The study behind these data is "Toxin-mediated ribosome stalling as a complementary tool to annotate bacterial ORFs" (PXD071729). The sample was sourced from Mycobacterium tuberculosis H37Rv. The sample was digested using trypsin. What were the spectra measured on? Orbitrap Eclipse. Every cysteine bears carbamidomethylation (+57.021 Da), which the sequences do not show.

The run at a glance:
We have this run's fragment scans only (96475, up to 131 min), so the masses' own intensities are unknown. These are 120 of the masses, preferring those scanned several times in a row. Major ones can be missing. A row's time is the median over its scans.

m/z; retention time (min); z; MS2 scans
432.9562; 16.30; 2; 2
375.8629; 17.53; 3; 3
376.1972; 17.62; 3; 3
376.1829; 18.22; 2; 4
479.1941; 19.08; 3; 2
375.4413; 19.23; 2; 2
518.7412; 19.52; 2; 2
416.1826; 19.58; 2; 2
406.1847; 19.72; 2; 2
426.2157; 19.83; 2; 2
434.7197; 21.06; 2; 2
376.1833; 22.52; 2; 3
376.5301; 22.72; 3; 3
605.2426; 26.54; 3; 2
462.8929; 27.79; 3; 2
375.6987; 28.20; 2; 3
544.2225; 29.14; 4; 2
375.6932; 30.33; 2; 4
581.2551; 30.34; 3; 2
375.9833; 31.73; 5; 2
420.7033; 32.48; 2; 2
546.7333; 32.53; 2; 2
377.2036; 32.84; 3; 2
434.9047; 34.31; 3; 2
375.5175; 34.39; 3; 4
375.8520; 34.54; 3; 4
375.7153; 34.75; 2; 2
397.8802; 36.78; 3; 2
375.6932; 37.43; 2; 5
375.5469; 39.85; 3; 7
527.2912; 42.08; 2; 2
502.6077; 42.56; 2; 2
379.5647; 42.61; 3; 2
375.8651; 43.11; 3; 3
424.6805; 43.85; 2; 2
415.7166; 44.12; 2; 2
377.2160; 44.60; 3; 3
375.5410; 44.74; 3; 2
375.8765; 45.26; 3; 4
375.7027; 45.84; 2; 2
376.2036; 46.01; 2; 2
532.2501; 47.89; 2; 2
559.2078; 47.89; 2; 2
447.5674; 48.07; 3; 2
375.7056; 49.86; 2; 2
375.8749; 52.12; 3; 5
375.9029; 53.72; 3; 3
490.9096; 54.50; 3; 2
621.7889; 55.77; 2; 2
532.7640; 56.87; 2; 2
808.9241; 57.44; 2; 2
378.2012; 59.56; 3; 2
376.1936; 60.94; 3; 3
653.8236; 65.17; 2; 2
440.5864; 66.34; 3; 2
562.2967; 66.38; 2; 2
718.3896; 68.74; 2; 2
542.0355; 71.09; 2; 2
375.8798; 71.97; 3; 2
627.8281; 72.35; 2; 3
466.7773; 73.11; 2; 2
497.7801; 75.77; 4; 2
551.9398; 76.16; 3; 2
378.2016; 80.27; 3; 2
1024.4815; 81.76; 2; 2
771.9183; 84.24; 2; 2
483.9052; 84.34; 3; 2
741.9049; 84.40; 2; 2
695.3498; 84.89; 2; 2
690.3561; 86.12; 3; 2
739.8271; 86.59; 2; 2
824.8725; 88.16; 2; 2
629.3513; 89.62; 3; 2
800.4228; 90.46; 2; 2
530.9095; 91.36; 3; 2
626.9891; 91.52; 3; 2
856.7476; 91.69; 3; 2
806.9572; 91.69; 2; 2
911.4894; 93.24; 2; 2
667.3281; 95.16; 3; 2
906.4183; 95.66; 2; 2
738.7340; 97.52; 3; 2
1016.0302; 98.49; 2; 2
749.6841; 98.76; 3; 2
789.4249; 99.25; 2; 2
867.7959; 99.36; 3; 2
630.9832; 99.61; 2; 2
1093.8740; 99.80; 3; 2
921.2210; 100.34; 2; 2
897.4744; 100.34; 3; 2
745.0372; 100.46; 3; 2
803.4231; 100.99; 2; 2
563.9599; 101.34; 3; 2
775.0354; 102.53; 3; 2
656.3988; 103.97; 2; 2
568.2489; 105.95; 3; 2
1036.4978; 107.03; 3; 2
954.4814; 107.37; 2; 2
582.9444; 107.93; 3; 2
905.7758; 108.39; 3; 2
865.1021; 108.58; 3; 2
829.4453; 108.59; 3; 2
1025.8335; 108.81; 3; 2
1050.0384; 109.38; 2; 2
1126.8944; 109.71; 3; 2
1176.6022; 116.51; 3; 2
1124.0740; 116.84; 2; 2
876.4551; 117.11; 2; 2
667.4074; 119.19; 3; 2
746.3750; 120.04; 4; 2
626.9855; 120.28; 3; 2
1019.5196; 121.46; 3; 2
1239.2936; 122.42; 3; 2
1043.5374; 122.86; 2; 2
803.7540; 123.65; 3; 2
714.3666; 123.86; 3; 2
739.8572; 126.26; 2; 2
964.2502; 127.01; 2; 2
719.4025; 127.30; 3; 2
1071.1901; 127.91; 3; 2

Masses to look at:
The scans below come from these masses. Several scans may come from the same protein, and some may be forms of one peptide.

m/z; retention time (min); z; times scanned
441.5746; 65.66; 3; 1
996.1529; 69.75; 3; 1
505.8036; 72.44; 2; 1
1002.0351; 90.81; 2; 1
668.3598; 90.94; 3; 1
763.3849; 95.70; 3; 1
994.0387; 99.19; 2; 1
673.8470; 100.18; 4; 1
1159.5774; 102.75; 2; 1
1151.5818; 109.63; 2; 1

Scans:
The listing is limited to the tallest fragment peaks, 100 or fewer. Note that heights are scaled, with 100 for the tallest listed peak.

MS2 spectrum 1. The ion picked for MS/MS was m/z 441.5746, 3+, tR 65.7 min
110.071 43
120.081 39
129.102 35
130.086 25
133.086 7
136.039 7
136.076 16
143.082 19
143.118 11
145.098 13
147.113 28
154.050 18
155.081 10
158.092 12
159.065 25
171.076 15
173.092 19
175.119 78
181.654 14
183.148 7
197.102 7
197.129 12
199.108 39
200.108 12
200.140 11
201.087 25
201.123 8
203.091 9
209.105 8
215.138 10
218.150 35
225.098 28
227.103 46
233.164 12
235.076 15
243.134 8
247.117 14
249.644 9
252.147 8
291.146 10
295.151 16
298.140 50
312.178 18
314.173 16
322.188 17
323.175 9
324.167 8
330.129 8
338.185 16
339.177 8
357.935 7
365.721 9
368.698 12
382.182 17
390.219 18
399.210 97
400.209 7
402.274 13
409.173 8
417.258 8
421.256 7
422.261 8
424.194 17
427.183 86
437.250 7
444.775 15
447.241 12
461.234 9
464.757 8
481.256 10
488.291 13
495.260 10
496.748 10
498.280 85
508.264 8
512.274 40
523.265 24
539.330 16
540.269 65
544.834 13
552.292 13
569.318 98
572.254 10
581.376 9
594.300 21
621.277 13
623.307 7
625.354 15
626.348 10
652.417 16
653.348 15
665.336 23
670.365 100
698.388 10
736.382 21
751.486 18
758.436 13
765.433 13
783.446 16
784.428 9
Assignments:
* 110.071 = imm H
* 145.098 = internal TA-CO
* 155.081 = internal TA-H2O
* 158.092 = y1-NH3
* 173.092 = internal TA
* 175.119 = y1
* 197.102 = internal SH-CO
* 197.129 = internal LT-H2O
* 199.108 = a2
* 200.108 = y3²⁺
* 201.087 = internal EA
* 215.138 = internal LT
* 225.098 = internal SH
* 227.103 = b2
* 243.134 = internal EL
* 249.644 = y4²⁺
* 295.151 = y2-NH3
* 298.140 = b3
* 312.178 = y2
* 314.173 = internal AEL
* 324.167 = internal VSH
* 330.129 = internal EAE
* 382.182 = y3-NH3
* 399.210 = y3
* 409.173 = b4-H2O
* 427.183 = b4
* 481.256 = y4-NH3
* 498.280 = y4
* 512.274 = a5
* 540.269 = b5
* 552.292 = y5-NH3
* 569.318 = y5
* 625.354 = a6
* 653.348 = b6
* 670.365 = y6
* 736.382 = b7-H2O
* 765.433 = y7-H2O
* 783.446 = y7
Likeliest peptide: PEAELLTAVSHR
Est. probability: 0.99
Could also be: none in contention

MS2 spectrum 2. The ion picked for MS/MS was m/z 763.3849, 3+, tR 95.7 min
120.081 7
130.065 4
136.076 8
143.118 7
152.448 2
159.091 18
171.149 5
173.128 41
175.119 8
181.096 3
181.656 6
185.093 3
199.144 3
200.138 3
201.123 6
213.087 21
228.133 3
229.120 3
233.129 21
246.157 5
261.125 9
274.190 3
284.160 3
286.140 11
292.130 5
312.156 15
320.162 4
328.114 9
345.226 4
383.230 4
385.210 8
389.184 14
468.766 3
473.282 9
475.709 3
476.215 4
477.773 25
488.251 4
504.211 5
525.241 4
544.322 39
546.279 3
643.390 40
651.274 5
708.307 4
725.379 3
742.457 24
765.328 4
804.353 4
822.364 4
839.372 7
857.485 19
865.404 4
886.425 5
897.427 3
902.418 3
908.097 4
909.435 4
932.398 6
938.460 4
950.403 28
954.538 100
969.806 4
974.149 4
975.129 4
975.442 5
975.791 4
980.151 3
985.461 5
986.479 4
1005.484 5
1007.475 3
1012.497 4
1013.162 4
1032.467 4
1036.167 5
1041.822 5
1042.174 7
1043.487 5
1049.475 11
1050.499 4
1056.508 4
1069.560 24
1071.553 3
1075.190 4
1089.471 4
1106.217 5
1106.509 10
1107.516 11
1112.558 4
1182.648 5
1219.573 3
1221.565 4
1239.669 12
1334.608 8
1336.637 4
Assignments:
* 120.081 = imm F
* 143.118 = a2
* 171.149 = internal VV-CO
* 175.119 = y1
* 185.093 = internal DP-CO
* 199.144 = internal VV
* 200.138 = a3
* 201.123 = internal LD-CO
* 213.087 = internal DP
* 228.133 = b3
* 229.120 = internal LD
* 246.157 = y2
* 286.140 = internal GLD
* 312.156 = internal PDV
* 328.114 = internal DPD
* 345.226 = y3
* 385.210 = internal VGLD
* 468.766 = y9-H2O²⁺
* 473.282 = y4
* 476.215 = a5
* 477.773 = y9²⁺
* 504.211 = b5
* 544.322 = y5
* 643.390 = y6
* 651.274 = b6
* 708.307 = b7
* 725.379 = y14-NH3²⁺
* 742.457 = y7
* 765.328 = b8
* 857.485 = y8
* 932.398 = b10-H2O
* 950.403 = b10
* 954.538 = y9
* 1049.475 = b11
* 1050.499 = y21-H2O²⁺
* 1069.560 = y10
* 1089.471 = b12-NH3
* 1106.509 = b12
* 1107.516 = b12 13C
* 1182.648 = y11
* 1219.573 = b13
* 1239.669 = y12
* 1334.608 = b14
Likeliest peptide: LGGEM[+15.9949]FGGGQVGLDPDVVAQVAR
Est. probability: 0.99
Could also be: none in contention

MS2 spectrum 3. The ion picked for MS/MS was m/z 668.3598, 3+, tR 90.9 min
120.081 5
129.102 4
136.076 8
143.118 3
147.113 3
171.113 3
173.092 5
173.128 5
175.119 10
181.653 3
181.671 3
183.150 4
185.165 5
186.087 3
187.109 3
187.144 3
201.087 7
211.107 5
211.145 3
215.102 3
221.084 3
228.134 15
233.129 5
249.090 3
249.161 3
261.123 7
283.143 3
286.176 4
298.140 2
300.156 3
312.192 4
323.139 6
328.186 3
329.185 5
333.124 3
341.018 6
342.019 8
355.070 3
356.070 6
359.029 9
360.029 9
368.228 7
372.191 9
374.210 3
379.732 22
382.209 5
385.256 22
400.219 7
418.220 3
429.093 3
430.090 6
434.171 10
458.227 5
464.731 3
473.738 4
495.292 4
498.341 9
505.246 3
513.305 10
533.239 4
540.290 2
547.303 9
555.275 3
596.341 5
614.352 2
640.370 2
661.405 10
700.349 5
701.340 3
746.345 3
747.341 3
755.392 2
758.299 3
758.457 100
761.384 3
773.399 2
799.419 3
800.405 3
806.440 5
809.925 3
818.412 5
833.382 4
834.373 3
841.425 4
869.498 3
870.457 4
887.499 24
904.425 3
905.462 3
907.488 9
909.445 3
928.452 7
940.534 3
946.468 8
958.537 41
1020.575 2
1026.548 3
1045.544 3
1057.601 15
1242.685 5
Assignments:
* 136.076 = imm Y
* 143.118 = internal VA-CO
* 171.113 = internal VA
* 173.092 = internal TA
* 175.119 = y1
* 183.150 = internal LP-CO
* 186.087 = internal GQ
* 201.087 = internal AE
* 211.107 = b2-NH3
* 211.145 = internal LP
* 228.134 = b2
* 233.129 = internal PY-CO
* 249.090 = internal TM[+15.9949]
* 261.123 = internal PY
* 286.176 = internal TAI
* 298.140 = internal AEP
* 300.156 = internal VAE
* 329.185 = b3
* 333.124 = internal M[+15.9949]GQ
* 368.228 = y3-NH3
* 374.210 = internal PYL
* 379.732 = y6²⁺
* 382.209 = b4-H2O
* 385.256 = y3
* 400.219 = b4
* 434.171 = internal TM[+15.9949]GQ
* 495.292 = b5-H2O
* 498.341 = y4
* 513.305 = b5
* 596.341 = b6-H2O
* 614.352 = b6
* 661.405 = y5
* 758.457 = y6
* 761.384 = b7
* 800.405 = b8-H2O
* 818.412 = b8
* 887.499 = y7
* 928.452 = b9-H2O
* 940.534 = y8-H2O
* 946.468 = b9
* 958.537 = y8
* 1045.544 = b10
* 1057.601 = y9
* 1242.685 = y11
Likeliest peptide: VQTAITM[+15.9949]GQVAEPYLPLR
Est. probability: 0.99
Could also be: none in contention

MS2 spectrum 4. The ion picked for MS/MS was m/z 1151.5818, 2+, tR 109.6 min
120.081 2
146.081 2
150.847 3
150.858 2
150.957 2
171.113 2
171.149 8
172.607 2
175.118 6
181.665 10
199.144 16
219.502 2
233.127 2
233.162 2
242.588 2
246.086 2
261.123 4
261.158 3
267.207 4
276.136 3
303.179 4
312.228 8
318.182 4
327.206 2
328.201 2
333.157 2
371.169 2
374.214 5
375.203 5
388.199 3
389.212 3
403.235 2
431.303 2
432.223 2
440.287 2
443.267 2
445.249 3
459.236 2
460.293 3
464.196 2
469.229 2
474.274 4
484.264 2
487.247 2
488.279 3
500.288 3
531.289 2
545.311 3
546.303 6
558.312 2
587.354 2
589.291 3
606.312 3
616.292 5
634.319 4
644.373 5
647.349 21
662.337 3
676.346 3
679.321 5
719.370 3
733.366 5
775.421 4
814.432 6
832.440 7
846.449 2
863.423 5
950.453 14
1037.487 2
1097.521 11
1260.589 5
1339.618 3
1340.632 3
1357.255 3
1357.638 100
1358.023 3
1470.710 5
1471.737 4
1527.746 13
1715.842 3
Assignments:
* 120.081 = imm F
* 171.113 = internal GL
* 171.149 = a2
* 175.118 = y1
* 199.144 = b2
* 233.127 = internal PY-CO
* 261.123 = internal PY
* 261.158 = internal IF
* 276.136 = internal FGA
* 303.179 = y2
* 312.228 = b3
* 318.182 = internal IFG
* 333.157 = internal FGAG
* 374.214 = y3
* 445.249 = y4
* 546.303 = y5
* 587.354 = b6
* 644.373 = b7
* 647.349 = y6
* 679.321 = y12²⁺
* 775.421 = b8
* 814.432 = b9-H2O
* 832.440 = b9
* 863.423 = y8
* 950.453 = y9
* 1097.521 = y10
* 1260.589 = y11
* 1339.618 = y12-H2O
* 1340.632 = y12-NH3
* 1357.638 = y12
* 1470.710 = y13
* 1527.746 = y14
Likeliest peptide: VVIFGAGMGLPYFSTDTTAAQR
Est. probability: 0.99
Could also be: none in contention

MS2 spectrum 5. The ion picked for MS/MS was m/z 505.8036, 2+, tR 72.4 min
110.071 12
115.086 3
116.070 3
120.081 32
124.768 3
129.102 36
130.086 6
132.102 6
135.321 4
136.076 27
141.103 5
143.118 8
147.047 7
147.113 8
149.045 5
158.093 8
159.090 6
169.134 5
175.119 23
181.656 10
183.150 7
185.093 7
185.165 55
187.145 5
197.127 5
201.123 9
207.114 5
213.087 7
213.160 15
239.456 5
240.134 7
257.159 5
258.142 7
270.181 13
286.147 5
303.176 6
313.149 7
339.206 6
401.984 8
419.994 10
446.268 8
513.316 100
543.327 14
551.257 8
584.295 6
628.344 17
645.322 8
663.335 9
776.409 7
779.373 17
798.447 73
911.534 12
Assignments:
* 158.093 = y1-NH3
* 175.119 = y1
* 185.093 = internal DP-CO
* 185.165 = a2
* 213.087 = internal DP
* 213.160 = b2
* 257.159 = y4²⁺
* 270.181 = b3
* 286.147 = y2-NH3
* 303.176 = y2
* 513.316 = y4
* 628.344 = y5
* 798.447 = y7
* 911.534 = y8
Likeliest peptide: VLGIDPIQR
Est. probability: 0.99
Could also be: none in contention

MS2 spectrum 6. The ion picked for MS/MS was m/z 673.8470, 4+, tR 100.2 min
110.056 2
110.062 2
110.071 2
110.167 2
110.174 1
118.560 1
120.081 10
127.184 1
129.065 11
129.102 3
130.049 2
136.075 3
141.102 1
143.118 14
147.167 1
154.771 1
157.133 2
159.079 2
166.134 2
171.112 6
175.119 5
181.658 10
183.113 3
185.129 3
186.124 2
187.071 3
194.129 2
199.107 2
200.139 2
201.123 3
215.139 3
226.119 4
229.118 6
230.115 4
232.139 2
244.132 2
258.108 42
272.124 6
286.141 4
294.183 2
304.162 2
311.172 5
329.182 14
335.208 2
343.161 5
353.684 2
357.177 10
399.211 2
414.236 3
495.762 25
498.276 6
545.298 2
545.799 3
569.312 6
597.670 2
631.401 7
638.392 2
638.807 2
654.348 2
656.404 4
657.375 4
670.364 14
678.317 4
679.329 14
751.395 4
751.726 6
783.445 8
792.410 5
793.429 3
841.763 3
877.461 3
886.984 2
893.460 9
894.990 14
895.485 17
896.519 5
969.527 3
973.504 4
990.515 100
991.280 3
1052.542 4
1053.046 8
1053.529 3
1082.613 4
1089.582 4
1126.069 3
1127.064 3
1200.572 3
Against scan 1, the neutral mass is about 1369.66 Da heavier. Shared peaks include scan 1's y1, y3, y4, y5, y6 and y7.
Assignments:
* 110.071 = imm H
* 120.081 = imm F
* 143.118 = a2
* 171.112 = b2
* 175.119 = y1
* 272.124 = internal VDG
* 286.141 = b3
* 311.172 = internal VNP
* 343.161 = b4
* 399.211 = y3
* 498.276 = y4
* 569.312 = y5
* 670.364 = y6
* 783.445 = y7
* 894.990 = y16²⁺
* 895.485 = y16²⁺ 13C
* 896.519 = y8
* 1052.542 = y19²⁺
* 1053.046 = y19²⁺ 13C
* 1053.529 = b20-H2O²⁺
* 1126.069 = y20²⁺
Likeliest peptide: AVDGVFAEDPRVNPEAELLTAVSHR
Est. probability: 0.99
Could also be: none in contention

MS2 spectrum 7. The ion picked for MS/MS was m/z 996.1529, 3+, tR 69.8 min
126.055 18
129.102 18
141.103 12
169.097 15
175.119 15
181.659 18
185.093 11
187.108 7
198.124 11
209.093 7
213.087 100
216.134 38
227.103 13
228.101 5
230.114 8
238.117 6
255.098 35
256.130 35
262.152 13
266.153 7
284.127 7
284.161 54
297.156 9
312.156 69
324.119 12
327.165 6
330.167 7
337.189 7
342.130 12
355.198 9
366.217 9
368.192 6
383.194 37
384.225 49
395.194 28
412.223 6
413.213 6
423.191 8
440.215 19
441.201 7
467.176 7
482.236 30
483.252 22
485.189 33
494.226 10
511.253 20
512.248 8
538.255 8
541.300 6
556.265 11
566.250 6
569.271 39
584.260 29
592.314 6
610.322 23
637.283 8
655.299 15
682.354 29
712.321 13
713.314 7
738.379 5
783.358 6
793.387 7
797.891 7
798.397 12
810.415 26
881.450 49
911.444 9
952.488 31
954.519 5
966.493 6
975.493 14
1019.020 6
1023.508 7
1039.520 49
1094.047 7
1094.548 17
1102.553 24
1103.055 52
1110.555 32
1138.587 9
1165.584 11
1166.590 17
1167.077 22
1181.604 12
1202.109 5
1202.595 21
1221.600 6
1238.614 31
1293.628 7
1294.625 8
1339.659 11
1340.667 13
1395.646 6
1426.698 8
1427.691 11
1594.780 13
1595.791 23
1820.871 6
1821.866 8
Assignments:
* 175.119 = y1
* 230.114 = internal TGA
* 238.117 = internal PAS-H2O
* 255.098 = b2-H2O
* 256.130 = internal PAS
* 262.152 = y2
* 297.156 = internal AGAP
* 312.156 = internal PDV
* 324.119 = internal EPD-H2O
* 327.165 = internal APAS
* 337.189 = internal KPE-H2O
* 342.130 = internal EPD
* 355.198 = internal KPE
* 383.194 = internal PDVA
* 384.225 = internal PASK
* 395.194 = internal PEPA
* 440.215 = internal PDVAG
* 441.201 = internal EPDV
* 467.176 = b4-H2O
* 482.236 = y4
* 485.189 = b4
* 511.253 = y10-H2O²⁺
* 556.265 = a5
* 566.250 = b5-H2O
* 569.271 = y5
* 584.260 = b5
* 610.322 = internal PASKPE
* 637.283 = b6-H2O
* 655.299 = b6
* 682.354 = y6
* 712.321 = b7
* 783.358 = b8
* 793.387 = y7-NH3
* 797.891 = y17²⁺
* 798.397 = y17²⁺ 13C
* 810.415 = y7
* 881.450 = y8
* 952.488 = y9
* 966.493 = y20-NH3²⁺
* 1039.520 = y10
* 1094.047 = y23-NH3²⁺
* 1094.548 = y23-NH3²⁺ 13C
* 1102.553 = y23²⁺
* 1103.055 = y23²⁺ 13C
* 1110.555 = y11
* 1166.590 = b12
* 1181.604 = y12
* 1202.109 = y26²⁺
* 1221.600 = y13-NH3
* 1238.614 = y13
* 1339.659 = y14
* 1340.667 = y14 13C
* 1426.698 = y15
* 1427.691 = y15 13C
* 1594.780 = y17
* 1595.791 = y17 13C
* 1820.871 = y19
* 1821.866 = y19 13C
Likeliest peptide: [+42.0106]-TEPDVAGAPASKPEPASTGAASAAQLSGYSR
Est. probability: 0.99
Could also be: none in contention

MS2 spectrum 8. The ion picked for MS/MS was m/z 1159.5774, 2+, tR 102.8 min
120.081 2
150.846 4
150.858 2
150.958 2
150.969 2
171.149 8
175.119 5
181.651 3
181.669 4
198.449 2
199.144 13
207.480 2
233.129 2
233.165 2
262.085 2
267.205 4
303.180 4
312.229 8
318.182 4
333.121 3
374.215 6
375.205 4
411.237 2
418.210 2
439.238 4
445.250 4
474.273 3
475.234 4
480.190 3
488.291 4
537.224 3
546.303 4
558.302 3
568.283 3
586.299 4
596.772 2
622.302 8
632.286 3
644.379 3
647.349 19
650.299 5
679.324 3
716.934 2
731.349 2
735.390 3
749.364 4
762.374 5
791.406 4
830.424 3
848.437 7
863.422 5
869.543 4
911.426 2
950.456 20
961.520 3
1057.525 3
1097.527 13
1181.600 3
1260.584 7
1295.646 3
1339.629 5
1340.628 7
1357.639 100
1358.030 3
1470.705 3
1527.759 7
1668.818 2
Compared with scan 4, this peptide measures about 15.99 Da heavier. Shared peaks include scan 4's y6, y8, y9, y10, y11, y12, y12²⁺ and y14. Shifted by that mass: that scan's b8 to 791.406, b9 to 848.437.
Assignments:
* 120.081 = imm F
* 171.149 = a2
* 175.119 = y1
* 199.144 = b2
* 262.085 = internal GM[+15.9949]G
* 303.180 = y2
* 312.229 = b3
* 318.182 = internal IFG
* 333.121 = internal GAGM[+15.9949]
* 374.215 = y3
* 445.250 = y4
* 546.303 = y5
* 644.379 = b7
* 647.349 = y6
* 679.324 = y12²⁺
* 762.374 = y7
* 791.406 = b8
* 830.424 = b9-H2O
* 848.437 = b9
* 863.422 = y8
* 950.456 = y9
* 961.520 = b10
* 1097.527 = y10
* 1260.584 = y11
* 1339.629 = y12-H2O
* 1340.628 = y12-NH3
* 1357.639 = y12
* 1527.759 = y14
Likeliest peptide: VVIFGAGM[+15.9949]GLPYFSTDTTAAQR
Est. probability: 0.99
Could also be: none in contention

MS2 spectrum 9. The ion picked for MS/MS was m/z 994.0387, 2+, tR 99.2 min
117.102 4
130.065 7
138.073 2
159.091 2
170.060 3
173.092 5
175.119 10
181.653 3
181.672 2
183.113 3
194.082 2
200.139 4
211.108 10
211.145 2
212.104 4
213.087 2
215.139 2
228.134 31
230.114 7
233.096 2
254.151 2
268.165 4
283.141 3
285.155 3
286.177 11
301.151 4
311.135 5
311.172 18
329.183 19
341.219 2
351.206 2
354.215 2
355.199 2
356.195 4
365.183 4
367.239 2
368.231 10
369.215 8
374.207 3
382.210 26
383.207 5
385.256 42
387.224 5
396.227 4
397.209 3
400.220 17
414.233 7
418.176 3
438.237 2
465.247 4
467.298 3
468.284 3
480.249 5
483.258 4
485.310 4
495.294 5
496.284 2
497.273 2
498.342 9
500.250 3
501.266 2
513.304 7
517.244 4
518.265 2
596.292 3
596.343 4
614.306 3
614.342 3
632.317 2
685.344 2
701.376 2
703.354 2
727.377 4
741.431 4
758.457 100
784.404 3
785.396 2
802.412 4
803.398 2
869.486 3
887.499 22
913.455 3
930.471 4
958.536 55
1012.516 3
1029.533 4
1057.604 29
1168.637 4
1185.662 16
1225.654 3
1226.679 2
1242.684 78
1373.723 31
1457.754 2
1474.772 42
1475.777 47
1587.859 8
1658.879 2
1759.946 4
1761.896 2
Against scan 3, the neutral mass is about 15.99 Da lighter. Shared peaks include that scan's y1, y3, y4, y6, y7, y8, y9 and y11. Moved by the same mass: that scan's b8 to 802.412, b9 to 930.471, b10 to 1029.533.
Assignments:
* 173.092 = internal TA
* 175.119 = y1
* 200.139 = a2
* 211.108 = b2-NH3
* 211.145 = internal LP
* 212.104 = internal QT-H2O
* 215.139 = internal IT
* 228.134 = b2
* 230.114 = internal QT
* 233.096 = internal TM
* 268.165 = internal TAI-H2O
* 283.141 = internal QTA-H2O
* 285.155 = internal GQV
* 286.177 = internal TAI
* 301.151 = internal QTA
* 311.172 = b3-H2O
* 329.183 = b3
* 356.195 = internal GQVA
* 368.231 = y3-NH3
* 374.207 = internal PYL
* 382.210 = b4-H2O
* 385.256 = y3
* 387.224 = internal TAIT
* 397.209 = internal VAEP
* 400.220 = b4
* 414.233 = internal QTAI
* 418.176 = internal TMGQ
* 485.310 = a5
* 495.294 = b5-H2O
* 498.342 = y4
* 513.304 = b5
* 596.343 = b6-H2O
* 727.377 = b7-H2O
* 741.431 = y6-NH3
* 758.457 = y6
* 784.404 = b8-H2O
* 802.412 = b8
* 869.486 = y7-H2O
* 887.499 = y7
* 930.471 = b9
* 958.536 = y8
* 1012.516 = b10-NH3
* 1029.533 = b10
* 1057.604 = y9
* 1168.637 = y10-NH3
* 1185.662 = y10
* 1225.654 = y11-NH3
* 1242.684 = y11
* 1373.723 = y12
* 1457.754 = y13-NH3
* 1474.772 = y13
* 1475.777 = y13 13C
* 1587.859 = y14
* 1658.879 = y15
* 1759.946 = y16
Likeliest peptide: VQTAITMGQVAEPYLPLR
Est. probability: 0.99
Could also be: none in contention

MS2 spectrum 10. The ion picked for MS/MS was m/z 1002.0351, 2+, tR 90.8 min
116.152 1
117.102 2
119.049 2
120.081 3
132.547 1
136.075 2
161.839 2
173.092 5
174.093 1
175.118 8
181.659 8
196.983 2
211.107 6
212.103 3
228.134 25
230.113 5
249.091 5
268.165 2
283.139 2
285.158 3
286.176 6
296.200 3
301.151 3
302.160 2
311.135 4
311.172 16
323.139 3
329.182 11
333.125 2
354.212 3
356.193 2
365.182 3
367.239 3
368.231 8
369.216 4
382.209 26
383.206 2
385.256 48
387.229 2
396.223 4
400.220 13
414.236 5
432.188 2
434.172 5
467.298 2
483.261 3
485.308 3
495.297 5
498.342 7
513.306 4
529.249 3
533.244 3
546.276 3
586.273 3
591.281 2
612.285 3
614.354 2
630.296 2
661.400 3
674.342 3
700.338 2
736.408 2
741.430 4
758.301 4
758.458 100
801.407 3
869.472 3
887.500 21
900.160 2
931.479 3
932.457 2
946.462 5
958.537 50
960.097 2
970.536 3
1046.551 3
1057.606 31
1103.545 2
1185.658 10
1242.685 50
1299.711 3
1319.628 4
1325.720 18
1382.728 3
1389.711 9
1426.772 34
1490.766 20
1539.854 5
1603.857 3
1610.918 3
The same neutral mass as scan 3, at another charge and at about the same time. The peaks in common include scan 3's y3, y4, y5, y6, y7, y8, y9 and y11.
Assignments:
* 136.075 = imm Y
* 173.092 = internal TA
* 175.118 = y1
* 211.107 = b2-NH3
* 212.103 = internal QT-H2O
* 228.134 = b2
* 230.113 = internal QT
* 249.091 = internal TM[+15.9949]
* 268.165 = internal TAI-H2O
* 283.139 = internal QTA-H2O
* 285.158 = internal GQV
* 286.176 = internal TAI
* 301.151 = internal QTA
* 311.172 = b3-H2O
* 329.182 = b3
* 333.125 = internal M[+15.9949]GQ
* 356.193 = internal GQVA
* 368.231 = y3-NH3
* 382.209 = b4-H2O
* 385.256 = y3
* 400.220 = b4
* 414.236 = internal QTAI
* 434.172 = internal TM[+15.9949]GQ
* 485.308 = a5
* 495.297 = b5-H2O
* 498.342 = y4
* 513.306 = b5
* 614.354 = b6
* 661.400 = y5
* 741.430 = y6-NH3
* 758.458 = y6
* 887.500 = y7
* 946.462 = b9
* 958.537 = y8
* 1057.606 = y9
* 1185.658 = y10
* 1242.685 = y11
* 1325.720 = y12-CH4SO
* 1389.711 = y12
* 1426.772 = y13-CH4SO
* 1490.766 = y13
* 1539.854 = y14-CH4SO
* 1603.857 = y14
Likeliest peptide: VQTAITM[+15.9949]GQVAEPYLPLR
Est. probability: 0.99
Could also be: none in contention

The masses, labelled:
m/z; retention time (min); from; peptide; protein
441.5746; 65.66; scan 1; PEAELLTAVSHR; pyrH
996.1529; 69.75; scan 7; [+42.0106]-TEPDVAGAPASKPEPASTGAASAAQLSGYSR; pyrH
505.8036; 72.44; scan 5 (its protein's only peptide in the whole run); VLGIDPIQR; yrbE4A (rests on one peptide)
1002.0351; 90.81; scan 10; VQTAITM[+15.9949]GQVAEPYLPLR; pyrH
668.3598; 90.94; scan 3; VQTAITM[+15.9949]GQVAEPYLPLR; pyrH
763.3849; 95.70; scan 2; LGGEM[+15.9949]FGGGQVGLDPDVVAQVAR; pyrH
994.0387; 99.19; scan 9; VQTAITMGQVAEPYLPLR; pyrH
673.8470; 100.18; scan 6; AVDGVFAEDPRVNPEAELLTAVSHR; pyrH
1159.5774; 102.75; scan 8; VVIFGAGM[+15.9949]GLPYFSTDTTAAQR; pyrH
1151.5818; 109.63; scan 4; VVIFGAGMGLPYFSTDTTAAQR; pyrH

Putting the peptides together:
- Scans 1, 2, 3, 4, 6, 7, 8, 9 and 10: 6 peptides of Uridylate kinase (pyrH, P9WHK5). These scans cover residues 2-32, 37-59, 124-141, 151-172 and 186-210 of its 261 residues.